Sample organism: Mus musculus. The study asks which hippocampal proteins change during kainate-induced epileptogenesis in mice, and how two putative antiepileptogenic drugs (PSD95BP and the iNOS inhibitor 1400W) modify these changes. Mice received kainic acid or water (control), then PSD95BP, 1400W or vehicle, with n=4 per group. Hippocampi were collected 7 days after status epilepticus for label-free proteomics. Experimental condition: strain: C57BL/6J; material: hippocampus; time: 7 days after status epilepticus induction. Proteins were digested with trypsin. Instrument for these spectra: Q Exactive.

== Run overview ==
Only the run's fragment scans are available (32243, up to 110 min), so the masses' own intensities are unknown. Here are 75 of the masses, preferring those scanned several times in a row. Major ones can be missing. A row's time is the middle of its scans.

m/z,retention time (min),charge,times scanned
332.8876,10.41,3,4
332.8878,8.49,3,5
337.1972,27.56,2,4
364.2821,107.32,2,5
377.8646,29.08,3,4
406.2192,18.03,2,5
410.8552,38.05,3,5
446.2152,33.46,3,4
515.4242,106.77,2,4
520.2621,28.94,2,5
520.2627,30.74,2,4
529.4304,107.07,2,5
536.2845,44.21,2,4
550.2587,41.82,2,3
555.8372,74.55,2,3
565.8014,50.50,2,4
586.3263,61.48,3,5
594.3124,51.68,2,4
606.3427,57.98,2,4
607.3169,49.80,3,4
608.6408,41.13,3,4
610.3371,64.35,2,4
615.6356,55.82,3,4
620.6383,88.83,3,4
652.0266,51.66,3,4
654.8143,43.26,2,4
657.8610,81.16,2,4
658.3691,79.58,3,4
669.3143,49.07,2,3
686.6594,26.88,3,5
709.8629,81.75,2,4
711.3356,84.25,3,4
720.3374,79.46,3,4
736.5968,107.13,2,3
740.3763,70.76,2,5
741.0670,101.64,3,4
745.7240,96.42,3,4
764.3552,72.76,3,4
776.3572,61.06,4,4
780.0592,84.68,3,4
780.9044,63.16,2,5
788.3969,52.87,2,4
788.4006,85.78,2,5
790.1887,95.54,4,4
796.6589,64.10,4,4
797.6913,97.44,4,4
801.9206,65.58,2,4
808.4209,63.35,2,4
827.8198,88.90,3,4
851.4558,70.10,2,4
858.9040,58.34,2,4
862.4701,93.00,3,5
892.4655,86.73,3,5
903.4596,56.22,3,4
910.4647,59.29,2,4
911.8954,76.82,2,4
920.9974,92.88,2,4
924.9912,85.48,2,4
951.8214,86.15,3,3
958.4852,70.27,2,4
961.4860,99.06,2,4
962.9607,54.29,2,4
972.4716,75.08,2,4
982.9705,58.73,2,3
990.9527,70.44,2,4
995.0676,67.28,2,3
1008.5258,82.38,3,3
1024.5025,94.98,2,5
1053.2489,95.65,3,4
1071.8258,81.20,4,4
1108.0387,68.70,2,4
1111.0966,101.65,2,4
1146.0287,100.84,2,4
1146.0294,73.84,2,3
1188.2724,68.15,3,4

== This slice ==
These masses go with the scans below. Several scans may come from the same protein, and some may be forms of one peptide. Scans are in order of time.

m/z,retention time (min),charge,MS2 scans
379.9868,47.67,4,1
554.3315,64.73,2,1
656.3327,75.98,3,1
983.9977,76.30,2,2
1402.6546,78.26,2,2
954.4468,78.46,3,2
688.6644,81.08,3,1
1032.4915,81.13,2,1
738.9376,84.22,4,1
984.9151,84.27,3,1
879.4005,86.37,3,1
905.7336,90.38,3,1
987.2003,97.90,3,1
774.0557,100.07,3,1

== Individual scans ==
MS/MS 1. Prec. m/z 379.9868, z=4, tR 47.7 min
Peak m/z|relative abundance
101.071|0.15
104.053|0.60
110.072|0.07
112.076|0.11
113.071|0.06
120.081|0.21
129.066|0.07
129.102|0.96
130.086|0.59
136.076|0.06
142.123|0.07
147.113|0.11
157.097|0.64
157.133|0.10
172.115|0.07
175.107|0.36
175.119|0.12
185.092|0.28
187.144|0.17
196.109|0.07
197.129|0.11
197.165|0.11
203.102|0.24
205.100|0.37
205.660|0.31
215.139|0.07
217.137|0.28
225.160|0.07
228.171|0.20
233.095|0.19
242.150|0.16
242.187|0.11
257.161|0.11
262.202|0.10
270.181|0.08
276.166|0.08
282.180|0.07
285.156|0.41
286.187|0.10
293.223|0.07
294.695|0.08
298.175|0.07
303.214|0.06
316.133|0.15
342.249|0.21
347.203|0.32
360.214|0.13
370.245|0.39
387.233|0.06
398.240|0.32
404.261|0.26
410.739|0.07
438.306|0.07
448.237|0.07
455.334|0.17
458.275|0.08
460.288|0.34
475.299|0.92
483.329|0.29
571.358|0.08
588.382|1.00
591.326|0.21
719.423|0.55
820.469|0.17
Suggested sequence: unidentified

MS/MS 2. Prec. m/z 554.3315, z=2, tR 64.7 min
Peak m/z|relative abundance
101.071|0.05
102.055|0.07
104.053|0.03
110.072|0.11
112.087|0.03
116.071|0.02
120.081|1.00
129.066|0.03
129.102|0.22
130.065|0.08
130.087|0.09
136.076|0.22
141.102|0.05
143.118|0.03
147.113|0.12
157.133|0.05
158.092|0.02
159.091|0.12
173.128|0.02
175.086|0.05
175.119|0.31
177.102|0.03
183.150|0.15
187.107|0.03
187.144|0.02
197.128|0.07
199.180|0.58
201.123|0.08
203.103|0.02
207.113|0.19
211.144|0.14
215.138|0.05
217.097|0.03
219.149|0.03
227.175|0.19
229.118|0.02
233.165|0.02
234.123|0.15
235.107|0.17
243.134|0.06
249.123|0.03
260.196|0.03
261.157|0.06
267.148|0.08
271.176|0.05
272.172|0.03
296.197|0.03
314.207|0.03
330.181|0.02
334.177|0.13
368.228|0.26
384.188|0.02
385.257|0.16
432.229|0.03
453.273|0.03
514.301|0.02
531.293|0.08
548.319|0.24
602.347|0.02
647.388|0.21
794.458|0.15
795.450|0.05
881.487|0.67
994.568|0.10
Suggested sequence: ILSFVYPIR
Posterior probability: 0.99
What each peak is: 175.119 = y1 +R, 385.257 = y3 +PI, 548.319 = y4 +Y, 647.388 = y5 +V, 794.458 = y6 +F, 881.487 = y7 +S, 994.568 = y8 +L, 227.175 = b2 +IL, 314.207 = b3 +S, 158.092 = y1-NH3, 271.176 = y2-NH3, 368.228 = y3-NH3, 531.293 = y4-NH3, 296.197 = b3-H2O, 199.180 = a2, 173.128 = internal-LS-CO, 183.150 = internal-PI-CO, 201.123 = internal-LS, 207.113 = internal-SF-CO, 211.144 = internal-PI, 217.097 = internal-SF-H2O, 235.107 = internal-SF, 334.177 = internal-SFV, 112.087 = imm R-NH3, 120.081 = imm F, 136.076 = imm Y

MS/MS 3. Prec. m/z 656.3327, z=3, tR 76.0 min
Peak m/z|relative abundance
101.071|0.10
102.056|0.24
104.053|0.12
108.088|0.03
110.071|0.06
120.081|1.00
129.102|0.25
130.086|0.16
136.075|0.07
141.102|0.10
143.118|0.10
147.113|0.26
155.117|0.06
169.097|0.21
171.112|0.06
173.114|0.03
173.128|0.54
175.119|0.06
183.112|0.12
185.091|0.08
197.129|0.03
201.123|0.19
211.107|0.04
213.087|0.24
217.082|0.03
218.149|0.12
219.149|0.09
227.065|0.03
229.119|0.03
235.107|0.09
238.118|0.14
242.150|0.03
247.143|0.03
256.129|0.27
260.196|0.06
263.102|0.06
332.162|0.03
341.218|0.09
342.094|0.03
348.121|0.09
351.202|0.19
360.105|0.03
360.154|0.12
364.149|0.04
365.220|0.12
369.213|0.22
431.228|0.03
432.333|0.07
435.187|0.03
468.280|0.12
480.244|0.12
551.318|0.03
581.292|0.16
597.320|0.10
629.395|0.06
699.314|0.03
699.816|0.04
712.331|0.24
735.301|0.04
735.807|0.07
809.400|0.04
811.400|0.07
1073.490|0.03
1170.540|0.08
Suggested sequence: SLPASLVEPDFVMTDFAK
Posterior probability: 0.99
What each peak is: 147.113 = y1 +K, 218.149 = y2 +A, 365.220 = y3 +F, 183.112 = y3++, 480.244 = y4 +D, 581.292 = y5 +T, 712.331 = y6 +M, 811.400 = y7 +V, 1073.490 = y9 +DF, 1170.540 = y10 +P, 201.123 = b2 +SL, 369.213 = b4 +PA, 129.102 = y1-H2O, 130.086 = y1-NH3, 351.202 = b4-H2O, 551.318 = b6-H2O, 173.128 = a2, 341.218 = a4, 141.102 = internal-PA-CO, 169.097 = internal-PA, 185.091 = internal-PD-CO, 211.107 = internal-VE-H2O, 213.087 = internal-PD, 217.082 = internal-TD, 219.149 = internal-FV-CO, 229.119 = internal-VE, 235.107 = internal-DF-CO, 238.118 = internal-PAS-H2O, 247.143 = internal-FV, 256.129 = internal-PAS, 263.102 = internal-DF, 332.162 = internal-VMT, 348.121 = internal-MTD, 360.154 = internal-PDF, 364.149 = internal-TDF, 435.187 = internal-TDFA, 468.280 = internal-PASLV, 597.320 = internal-PASLVE, 102.056 = imm E, 104.053 = imm M, 120.081 = imm F

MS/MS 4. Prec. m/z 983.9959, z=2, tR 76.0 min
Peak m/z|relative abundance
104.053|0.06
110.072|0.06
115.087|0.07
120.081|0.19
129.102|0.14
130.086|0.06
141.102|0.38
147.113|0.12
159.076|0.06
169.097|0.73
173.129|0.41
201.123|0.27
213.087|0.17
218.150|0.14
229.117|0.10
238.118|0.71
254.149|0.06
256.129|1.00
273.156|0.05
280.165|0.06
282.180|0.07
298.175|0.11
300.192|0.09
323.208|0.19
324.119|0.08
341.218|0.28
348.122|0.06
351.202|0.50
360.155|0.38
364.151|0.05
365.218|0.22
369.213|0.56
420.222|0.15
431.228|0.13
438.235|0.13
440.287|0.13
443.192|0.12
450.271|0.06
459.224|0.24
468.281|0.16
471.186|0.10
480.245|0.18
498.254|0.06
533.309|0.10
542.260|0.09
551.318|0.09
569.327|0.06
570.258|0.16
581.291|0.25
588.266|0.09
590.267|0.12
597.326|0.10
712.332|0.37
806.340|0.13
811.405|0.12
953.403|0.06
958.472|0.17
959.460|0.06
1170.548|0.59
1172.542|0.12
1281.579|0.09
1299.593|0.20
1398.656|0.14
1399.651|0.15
The same neutral mass as scan 3, in a different charge state and at about the same time. Recurring here: scan 3's y1, y2, y3, y4, y5, y6, y7 and y10.
Suggested sequence: SLPASLVEPDFVMTDFAK
Posterior probability: 0.99
What each peak is: 147.113 = y1 +K, 218.150 = y2 +A, 365.218 = y3 +F, 480.245 = y4 +D, 581.291 = y5 +T, 712.332 = y6 +M, 811.405 = y7 +V, 958.472 = y8 +F, 1170.548 = y10 +PD, 1299.593 = y11 +E, 1398.656 = y12 +V, 201.123 = b2 +SL, 298.175 = b3 +P, 369.213 = b4 +A, 569.327 = b6 +SL, 129.102 = y1-H2O, 130.086 = y1-NH3, 1281.579 = y11-H2O, 280.165 = b3-H2O, 351.202 = b4-H2O, 438.235 = b5-H2O, 551.318 = b6-H2O, 173.129 = a2, 341.218 = a4, 141.102 = internal-PA-CO, 159.076 = internal-AS, 169.097 = internal-PA, 213.087 = internal-PD, 229.117 = internal-VE, 238.118 = internal-PAS-H2O, 256.129 = internal-PAS, 282.180 = internal-LPA, 300.192 = internal-SLV, 348.122 = internal-MTD, 360.155 = internal-PDF, 364.151 = internal-TDF, 459.224 = internal-PDFV, 468.281 = internal-PASLV, 590.267 = internal-PDFVM, 597.326 = internal-PASLVE, 104.053 = imm M, 120.081 = imm F, 1399.651 = y12 M+1

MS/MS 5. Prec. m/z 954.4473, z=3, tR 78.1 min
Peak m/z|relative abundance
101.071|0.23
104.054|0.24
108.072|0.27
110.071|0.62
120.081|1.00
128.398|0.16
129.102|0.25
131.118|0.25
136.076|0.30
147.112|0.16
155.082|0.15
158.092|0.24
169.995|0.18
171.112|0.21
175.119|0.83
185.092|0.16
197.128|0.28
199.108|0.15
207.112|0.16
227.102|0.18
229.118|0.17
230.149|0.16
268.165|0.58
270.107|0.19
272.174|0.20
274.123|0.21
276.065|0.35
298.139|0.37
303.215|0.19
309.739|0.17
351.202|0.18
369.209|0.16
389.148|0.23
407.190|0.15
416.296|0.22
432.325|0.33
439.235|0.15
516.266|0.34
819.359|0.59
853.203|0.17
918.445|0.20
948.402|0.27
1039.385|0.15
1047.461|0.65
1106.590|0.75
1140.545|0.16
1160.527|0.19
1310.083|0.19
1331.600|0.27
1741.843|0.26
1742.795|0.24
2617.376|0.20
Suggested sequence: IC[Carbamidomethyl]DPGLTSFEPEALGNLVEGMDFH[Carbamidomethyl]R
Posterior probability: 0.40
What each peak is: 175.119 = y1 +R, 516.266 = y3 +FH[Carbamidomethyl], 819.359 = y6 +GMD, 948.402 = y7 +E, 1047.461 = y8 +V, 1331.600 = y11 +GNL, 1741.843 = y15, 274.123 = b2 +IC[Carbamidomethyl], 389.148 = b3 +D, 158.092 = y1-NH3, 268.165 = internal-PGL, 270.107 = internal-DPG, 298.139 = internal-PEA, 104.054 = imm M, 110.071 = imm H, 120.081 = imm F

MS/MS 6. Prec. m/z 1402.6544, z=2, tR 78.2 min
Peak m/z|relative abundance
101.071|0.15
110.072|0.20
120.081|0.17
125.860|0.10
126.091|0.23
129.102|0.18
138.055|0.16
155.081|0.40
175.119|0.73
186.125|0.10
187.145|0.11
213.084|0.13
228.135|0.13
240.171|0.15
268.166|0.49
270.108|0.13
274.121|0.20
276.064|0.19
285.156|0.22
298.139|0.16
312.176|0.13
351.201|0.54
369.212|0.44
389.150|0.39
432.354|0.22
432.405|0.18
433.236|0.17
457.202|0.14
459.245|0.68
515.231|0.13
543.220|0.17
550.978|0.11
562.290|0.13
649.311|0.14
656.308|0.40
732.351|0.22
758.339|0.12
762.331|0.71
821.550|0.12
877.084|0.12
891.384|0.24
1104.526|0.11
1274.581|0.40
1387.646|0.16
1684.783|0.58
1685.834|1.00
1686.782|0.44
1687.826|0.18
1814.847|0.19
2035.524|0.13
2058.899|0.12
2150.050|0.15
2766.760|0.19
Suggested sequence: IC[Carbamidomethyl]DPGLTSFEPEALGNLVEGMDFHR
Posterior probability: 0.99
What each peak is: 175.119 = y1 +R, 312.176 = y2 +H, 459.245 = y3 +F, 762.331 = y6 +GMD, 891.384 = y7 +E, 1274.581 = y11, 1684.783 = y15, 274.121 = b2 +IC[Carbamidomethyl], 389.150 = b3 +D, 543.220 = b5 +PG, 656.308 = b6 +L, 1814.847 = b17, 268.166 = internal-PGL, 270.108 = internal-DPG, 285.156 = internal-LGN, 298.139 = internal-PEA, 369.212 = internal-PGLT, 110.072 = imm H, 120.081 = imm F

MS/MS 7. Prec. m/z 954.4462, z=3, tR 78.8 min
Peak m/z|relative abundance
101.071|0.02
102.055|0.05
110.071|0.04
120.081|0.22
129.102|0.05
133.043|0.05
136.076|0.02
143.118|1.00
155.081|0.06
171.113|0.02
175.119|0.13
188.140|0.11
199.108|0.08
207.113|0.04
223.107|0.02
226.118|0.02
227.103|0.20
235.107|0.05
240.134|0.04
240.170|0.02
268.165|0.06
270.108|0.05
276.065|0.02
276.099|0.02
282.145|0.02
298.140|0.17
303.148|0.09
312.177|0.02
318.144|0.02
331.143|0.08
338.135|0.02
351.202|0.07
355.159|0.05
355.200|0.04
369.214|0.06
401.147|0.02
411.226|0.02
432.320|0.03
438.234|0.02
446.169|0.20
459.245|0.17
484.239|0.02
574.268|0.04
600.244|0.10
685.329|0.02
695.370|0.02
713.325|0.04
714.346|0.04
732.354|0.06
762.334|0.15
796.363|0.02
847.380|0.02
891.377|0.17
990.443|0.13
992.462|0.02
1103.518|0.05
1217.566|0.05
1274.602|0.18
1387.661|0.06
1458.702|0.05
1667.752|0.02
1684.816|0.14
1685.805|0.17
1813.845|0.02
Relative to scan 6, this peptide measures about 57.02 Da heavier. The peaks in common include scan 6's y1, y2, y3, y6, y7, y11 and y15. Moved by the same mass: scan 6's b2 to 331.143, b3 to 446.169, b5 to 600.244, b6 to 713.325.
Suggested sequence: [Carbamidomethyl]-IC[Carbamidomethyl]DPGLTSFEPEALGNLVEGMDFHR
Posterior probability: 0.90
What each peak is: 175.119 = y1 +R, 312.177 = y2 +H, 459.245 = y3 +F, 574.268 = y4 +D, 762.334 = y6 +GM, 891.377 = y7 +E, 990.443 = y8 +V, 1103.518 = y9 +L, 1217.566 = y10 +N, 1274.602 = y11 +G, 1387.661 = y12 +L, 1458.702 = y13 +A, 1684.816 = y15 +PE, 1813.845 = y16 +E, 171.113 = b1 +[Carbamidomethyl]-I, 331.143 = b2 +C[Carbamidomethyl], 446.169 = b3 +D, 600.244 = b5 +PG, 713.325 = b6 +L, 685.329 = y12-H2O++, 796.363 = b7-H2O, 143.118 = a1, 303.148 = a2, 155.081 = internal-PG, 199.108 = internal-EP-CO, 207.113 = internal-SF-CO, 227.103 = internal-EP, 235.107 = internal-SF, 268.165 = internal-PGL, 270.108 = internal-DPG, 276.065 = internal-C[Carbamidomethyl]D, 298.140 = internal-PEA, 369.214 = internal-PGLT, 411.226 = internal-PEAL, 102.055 = imm E, 110.071 = imm H, 120.081 = imm F, 133.043 = imm C(cam), 1685.805 = y15 M+1

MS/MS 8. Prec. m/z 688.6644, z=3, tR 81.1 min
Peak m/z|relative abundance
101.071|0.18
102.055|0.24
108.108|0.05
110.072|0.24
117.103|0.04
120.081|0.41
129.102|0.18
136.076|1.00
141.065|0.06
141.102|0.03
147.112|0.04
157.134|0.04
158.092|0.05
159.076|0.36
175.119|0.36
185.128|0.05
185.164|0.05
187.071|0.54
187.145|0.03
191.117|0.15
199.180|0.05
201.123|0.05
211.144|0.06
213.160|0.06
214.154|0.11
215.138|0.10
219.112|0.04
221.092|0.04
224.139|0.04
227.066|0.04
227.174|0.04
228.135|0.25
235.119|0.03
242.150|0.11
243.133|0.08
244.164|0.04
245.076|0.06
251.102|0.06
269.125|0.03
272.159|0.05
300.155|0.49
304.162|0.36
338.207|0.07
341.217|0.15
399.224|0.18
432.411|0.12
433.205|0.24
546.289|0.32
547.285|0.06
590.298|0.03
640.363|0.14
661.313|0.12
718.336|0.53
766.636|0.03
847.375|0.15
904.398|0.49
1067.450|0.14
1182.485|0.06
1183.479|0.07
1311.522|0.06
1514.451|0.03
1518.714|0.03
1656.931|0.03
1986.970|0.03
Suggested sequence: DALVQLIEDYGEGDIEER
Posterior probability: 0.99
What each peak is: 175.119 = y1 +R, 304.162 = y2 +E, 433.205 = y3 +E, 546.289 = y4 +I, 661.313 = y5 +D, 718.336 = y6 +G, 847.375 = y7 +E, 904.398 = y8 +G, 1067.450 = y9 +Y, 1182.485 = y10 +D, 1311.522 = y11 +E, 187.071 = b2 +DA, 300.155 = b3 +L, 399.224 = b4 +V, 640.363 = b6 +QL, 1518.714 = b14, 158.092 = y1-NH3, 159.076 = a2, 272.159 = a3, 157.134 = internal-AL-CO, 185.128 = internal-AL, 185.164 = internal-LV-CO, 199.180 = internal-LI-CO, 213.160 = internal-LV, 214.154 = internal-QL-CO, 215.138 = internal-IE-CO, 221.092 = internal-YG, 227.066 = internal-ED-H2O, 227.174 = internal-LI, 228.135 = internal-VQ, 242.150 = internal-QL, 243.133 = internal-IE, 245.076 = internal-ED, 341.217 = internal-LVQ, 101.071 = imm Q, 102.055 = imm E, 136.076 = imm Y, 1183.479 = y10 M+1

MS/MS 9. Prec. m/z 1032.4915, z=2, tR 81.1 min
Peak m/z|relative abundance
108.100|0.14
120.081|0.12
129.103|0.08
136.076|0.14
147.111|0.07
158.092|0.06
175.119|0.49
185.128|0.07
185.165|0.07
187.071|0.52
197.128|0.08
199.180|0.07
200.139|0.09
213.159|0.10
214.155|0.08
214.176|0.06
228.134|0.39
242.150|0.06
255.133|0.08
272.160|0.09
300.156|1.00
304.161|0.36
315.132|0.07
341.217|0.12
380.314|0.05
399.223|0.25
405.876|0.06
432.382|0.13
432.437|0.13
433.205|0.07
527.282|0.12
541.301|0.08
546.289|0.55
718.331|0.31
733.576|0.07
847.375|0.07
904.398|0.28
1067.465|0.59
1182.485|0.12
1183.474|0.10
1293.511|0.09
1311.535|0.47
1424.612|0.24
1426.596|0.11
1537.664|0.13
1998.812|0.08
The same neutral mass as scan 8, in a different charge state and at about the same time. Shared peaks include scan 8's y3, y4, y6, y7, y8, y9, y10 and y11.
Suggested sequence: DALVQLIEDYGEGDIEER
Posterior probability: 0.99
What each peak is: 175.119 = y1 +R, 304.161 = y2 +E, 433.205 = y3 +E, 546.289 = y4 +I, 718.331 = y6 +GD, 847.375 = y7 +E, 904.398 = y8 +G, 1067.465 = y9 +Y, 1182.485 = y10 +D, 1311.535 = y11 +E, 1424.612 = y12 +I, 187.071 = b2 +DA, 300.156 = b3 +L, 399.223 = b4 +V, 527.282 = b5 +Q, 158.092 = y1-NH3, 1293.511 = y11-H2O, 272.160 = a3, 185.128 = internal-AL, 185.165 = internal-LV-CO, 200.139 = internal-VQ-CO, 213.159 = internal-LV, 214.155 = internal-QL-CO, 228.134 = internal-VQ, 242.150 = internal-QL, 341.217 = internal-LVQ, 136.076 = imm Y

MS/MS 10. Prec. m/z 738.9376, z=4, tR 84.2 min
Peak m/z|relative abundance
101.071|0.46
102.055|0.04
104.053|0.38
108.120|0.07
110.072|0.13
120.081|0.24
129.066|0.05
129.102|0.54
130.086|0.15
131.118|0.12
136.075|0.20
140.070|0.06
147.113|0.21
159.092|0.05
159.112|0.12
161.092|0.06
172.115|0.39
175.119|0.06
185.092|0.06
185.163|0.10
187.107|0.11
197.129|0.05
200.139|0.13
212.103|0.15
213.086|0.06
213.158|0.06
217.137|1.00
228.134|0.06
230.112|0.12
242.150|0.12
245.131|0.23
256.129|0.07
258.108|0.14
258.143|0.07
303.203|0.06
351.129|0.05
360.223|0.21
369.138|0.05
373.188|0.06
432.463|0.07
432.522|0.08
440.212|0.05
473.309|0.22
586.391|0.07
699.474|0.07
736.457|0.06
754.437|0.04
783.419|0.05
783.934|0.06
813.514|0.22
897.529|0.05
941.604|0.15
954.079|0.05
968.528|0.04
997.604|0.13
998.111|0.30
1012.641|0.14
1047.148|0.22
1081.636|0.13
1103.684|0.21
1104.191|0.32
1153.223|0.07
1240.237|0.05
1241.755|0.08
Suggested sequence: MLQTSSVLVSGLRGLGVEIAKNIILGGVK
Posterior probability: 0.99
What each peak is: 147.113 = y1 +K, 303.203 = y3 +GV, 360.223 = y4 +G, 473.309 = y5 +L, 586.391 = y6 +I, 699.474 = y7 +I, 813.514 = y8 +N, 941.604 = y9 +K, 1012.641 = y10 +A, 954.079 = y19++, 997.604 = y20++ +S, 1047.148 = y21++ +V, 1103.684 = y22++ +L, 1153.223 = y23++ +V, 1240.237 = y25++ +SS, 245.131 = b2 +ML, 373.188 = b3 +Q, 129.102 = y1-H2O, 130.086 = y1-NH3, 217.137 = a2, 159.112 = internal-SV-CO, 185.163 = internal-VL-CO, 187.107 = internal-SV, 200.139 = internal-AK, 212.103 = internal-QT-H2O, 213.158 = internal-VL, 228.134 = internal-NI, 230.112 = internal-QT, 242.150 = internal-LQ, 258.143 = internal-SGL, 101.071 = imm Q, 102.055 = imm E, 104.053 = imm M, 998.111 = y20++ M+1, 1104.191 = y22++ M+1

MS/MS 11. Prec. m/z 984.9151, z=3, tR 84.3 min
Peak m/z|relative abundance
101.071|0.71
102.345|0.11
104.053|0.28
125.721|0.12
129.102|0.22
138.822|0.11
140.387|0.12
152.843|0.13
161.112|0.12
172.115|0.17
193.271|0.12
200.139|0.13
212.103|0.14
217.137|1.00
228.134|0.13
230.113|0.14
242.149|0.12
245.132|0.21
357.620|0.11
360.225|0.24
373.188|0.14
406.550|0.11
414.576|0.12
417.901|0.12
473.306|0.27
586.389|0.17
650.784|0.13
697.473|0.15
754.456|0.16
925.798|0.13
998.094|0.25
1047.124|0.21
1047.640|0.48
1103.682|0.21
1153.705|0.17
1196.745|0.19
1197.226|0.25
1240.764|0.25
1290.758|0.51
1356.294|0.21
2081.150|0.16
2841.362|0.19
The same neutral mass as scan 10, at another charge and at about the same time. Shared peaks include that scan's b2, b3, y4, y5, y6 and y22++.
Suggested sequence: MLQTSSVLVSGLRGLGVEIAKNIILGGVK
Posterior probability: 0.90
What each peak is: 360.225 = y4, 473.306 = y5 +L, 586.389 = y6 +I, 1047.124 = y21++, 1103.682 = y22++ +L, 1196.745 = y24++ +SV, 1290.758 = y26++ +TS, 245.132 = b2 +ML, 373.188 = b3 +Q, 129.102 = y1-H2O, 217.137 = a2, 228.134 = internal-GLG, 101.071 = imm Q, 104.053 = imm M

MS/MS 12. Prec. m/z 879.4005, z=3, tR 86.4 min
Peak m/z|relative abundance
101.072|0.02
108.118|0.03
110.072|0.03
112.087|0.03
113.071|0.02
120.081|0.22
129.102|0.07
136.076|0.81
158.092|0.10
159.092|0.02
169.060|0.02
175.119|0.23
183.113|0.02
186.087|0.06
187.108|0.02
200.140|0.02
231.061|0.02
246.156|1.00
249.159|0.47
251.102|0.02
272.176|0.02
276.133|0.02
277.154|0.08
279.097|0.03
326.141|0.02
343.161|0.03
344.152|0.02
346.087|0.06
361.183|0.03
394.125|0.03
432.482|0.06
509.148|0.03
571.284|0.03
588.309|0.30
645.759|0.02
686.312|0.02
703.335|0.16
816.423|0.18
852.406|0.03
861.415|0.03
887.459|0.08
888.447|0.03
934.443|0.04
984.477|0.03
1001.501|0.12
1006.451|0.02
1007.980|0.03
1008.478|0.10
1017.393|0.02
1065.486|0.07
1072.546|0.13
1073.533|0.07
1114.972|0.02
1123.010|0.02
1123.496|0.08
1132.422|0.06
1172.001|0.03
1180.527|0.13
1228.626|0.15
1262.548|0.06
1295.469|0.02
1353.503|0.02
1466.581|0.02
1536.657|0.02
Suggested sequence: IYDDDFFQNLDGVANALDNIDAR with a sodium ion in place of a proton (+21.982 Da) (unlocalised)
Posterior probability: 0.90
What each peak is: 175.119 = y1 +R, 246.156 = y2 +A, 361.183 = y3 +D, 588.309 = y5 +NI, 703.335 = y6 +D, 816.423 = y7 +L, 887.459 = y8 +A, 1001.501 = y9 +N, 1072.546 = y10 +A, 1228.626 = y12 +GV, 934.443 = y17++, 1007.980 = y18++ +F, 1065.486 = y19++ +D, 1123.010 = y20++ +D, 1180.527 = y21++ +D, 277.154 = b2 +IY, 158.092 = y1-NH3, 344.152 = y3-NH3, 571.284 = y5-NH3, 686.312 = y6-NH3, 984.477 = y9-NH3, 852.406 = y16-NH3++, 1172.001 = y21-NH3++, 249.159 = a2, 186.087 = internal-AN, 231.061 = internal-DD, 251.102 = internal-YD-CO, 276.133 = internal-FQ, 279.097 = internal-YD, 343.161 = internal-LDN, 346.087 = internal-DDD, 394.125 = internal-YDD, 509.148 = internal-YDDD, 101.072 = imm Q, 112.087 = imm R-NH3, 120.081 = imm F, 136.076 = imm Y

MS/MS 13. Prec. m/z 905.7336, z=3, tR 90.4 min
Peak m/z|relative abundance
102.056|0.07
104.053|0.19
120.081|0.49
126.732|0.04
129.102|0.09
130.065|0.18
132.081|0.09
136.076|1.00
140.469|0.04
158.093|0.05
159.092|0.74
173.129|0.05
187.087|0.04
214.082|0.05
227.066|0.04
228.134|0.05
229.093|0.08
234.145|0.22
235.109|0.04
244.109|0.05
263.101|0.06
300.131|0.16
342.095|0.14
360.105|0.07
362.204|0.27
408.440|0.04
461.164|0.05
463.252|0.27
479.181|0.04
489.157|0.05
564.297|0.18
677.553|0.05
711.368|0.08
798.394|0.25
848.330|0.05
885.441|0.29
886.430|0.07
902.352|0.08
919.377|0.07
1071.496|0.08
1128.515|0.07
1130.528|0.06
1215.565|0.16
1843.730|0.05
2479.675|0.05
Suggested sequence: EDDFLNNAMSSLYSGWSSFTTGASK
Posterior probability: 0.99
What each peak is: 234.145 = y2 +SK, 362.204 = y4 +GA, 463.252 = y5 +T, 564.297 = y6 +T, 711.368 = y7 +F, 798.394 = y8 +S, 885.441 = y9 +S, 1071.496 = y10 +W, 1128.515 = y11 +G, 1215.565 = y12 +S, 360.105 = b3 +EDD, 848.330 = b7, 919.377 = b8 +A, 129.102 = y1-H2O, 227.066 = b2-H2O, 342.095 = b3-H2O, 489.157 = b4-H2O, 902.352 = b8-NH3, 102.056 = a1, 228.134 = internal-LN, 229.093 = internal-NN, 235.109 = internal-SF, 244.109 = internal-GW, 263.101 = internal-DF, 300.131 = internal-NNA, 104.053 = imm M, 120.081 = imm F, 136.076 = imm Y, 159.092 = imm W

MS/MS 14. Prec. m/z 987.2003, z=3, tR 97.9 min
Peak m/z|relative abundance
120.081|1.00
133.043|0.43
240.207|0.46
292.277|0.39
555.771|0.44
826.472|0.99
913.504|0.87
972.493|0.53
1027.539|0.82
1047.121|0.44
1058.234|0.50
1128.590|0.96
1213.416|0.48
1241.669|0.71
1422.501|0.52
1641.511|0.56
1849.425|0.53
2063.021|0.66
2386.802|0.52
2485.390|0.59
Suggested sequence: TGPLVEDFLSSFQVVVLTNSPLEAQLR
Posterior probability: 0.60
What each peak is: 826.472 = y7, 913.504 = y8 +S, 1027.539 = y9 +N, 1128.590 = y10 +T, 1241.669 = y11 +L, 972.493 = b9, 120.081 = imm F

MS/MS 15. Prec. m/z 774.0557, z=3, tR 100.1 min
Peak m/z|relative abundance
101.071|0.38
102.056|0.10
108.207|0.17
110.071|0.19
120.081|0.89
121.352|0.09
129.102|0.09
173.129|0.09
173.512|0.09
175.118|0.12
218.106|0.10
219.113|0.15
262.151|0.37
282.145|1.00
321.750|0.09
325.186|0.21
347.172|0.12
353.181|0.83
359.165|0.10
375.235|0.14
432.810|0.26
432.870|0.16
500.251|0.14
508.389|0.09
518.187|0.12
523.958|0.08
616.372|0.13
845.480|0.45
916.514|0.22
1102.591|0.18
Suggested sequence: no reliable match

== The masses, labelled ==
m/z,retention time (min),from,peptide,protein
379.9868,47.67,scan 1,unknown,-
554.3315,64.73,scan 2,ILSFVYPIR,Slc27a4
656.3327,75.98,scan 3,SLPASLVEPDFVMTDFAK,Uba1
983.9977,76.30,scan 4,SLPASLVEPDFVMTDFAK,Uba1
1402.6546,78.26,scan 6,IC[Carbamidomethyl]DPGLTSFEPEALGNLVEGMDFHR,Camk2b
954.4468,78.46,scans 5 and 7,[Carbamidomethyl]-IC[Carbamidomethyl]DPGLTSFEPEALGNLVEGMDFHR,Camk2b
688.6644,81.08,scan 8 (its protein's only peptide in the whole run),DALVQLIEDYGEGDIEER,Purg (rests on one peptide)
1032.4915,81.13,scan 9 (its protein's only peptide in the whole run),DALVQLIEDYGEGDIEER,Purg (rests on one peptide)
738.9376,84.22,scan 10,MLQTSSVLVSGLRGLGVEIAKNIILGGVK,Uba1
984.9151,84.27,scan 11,MLQTSSVLVSGLRGLGVEIAKNIILGGVK,Uba1
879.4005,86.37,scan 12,IYDDDFFQNLDGVANALDNIDAR + a sodium ion in place of a proton (+21.982 Da) (site open),Uba1
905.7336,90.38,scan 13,EDDFLNNAMSSLYSGWSSFTTGASK,Arfgap1
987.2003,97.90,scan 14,TGPLVEDFLSSFQVVVLTNSPLEAQLR (uncertain),"Uba1, if the peptide is right"
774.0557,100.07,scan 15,unknown,-

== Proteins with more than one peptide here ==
- Scans 3, 4, 10, 11 and 12: 3 peptides of Ubiquitin-like modifier-activating enzyme 1 (Uba1, Q02053). These scans cover residues 69-97, 305-322 and 559-581 of its 1058 residues. Scan 14 may belong here too.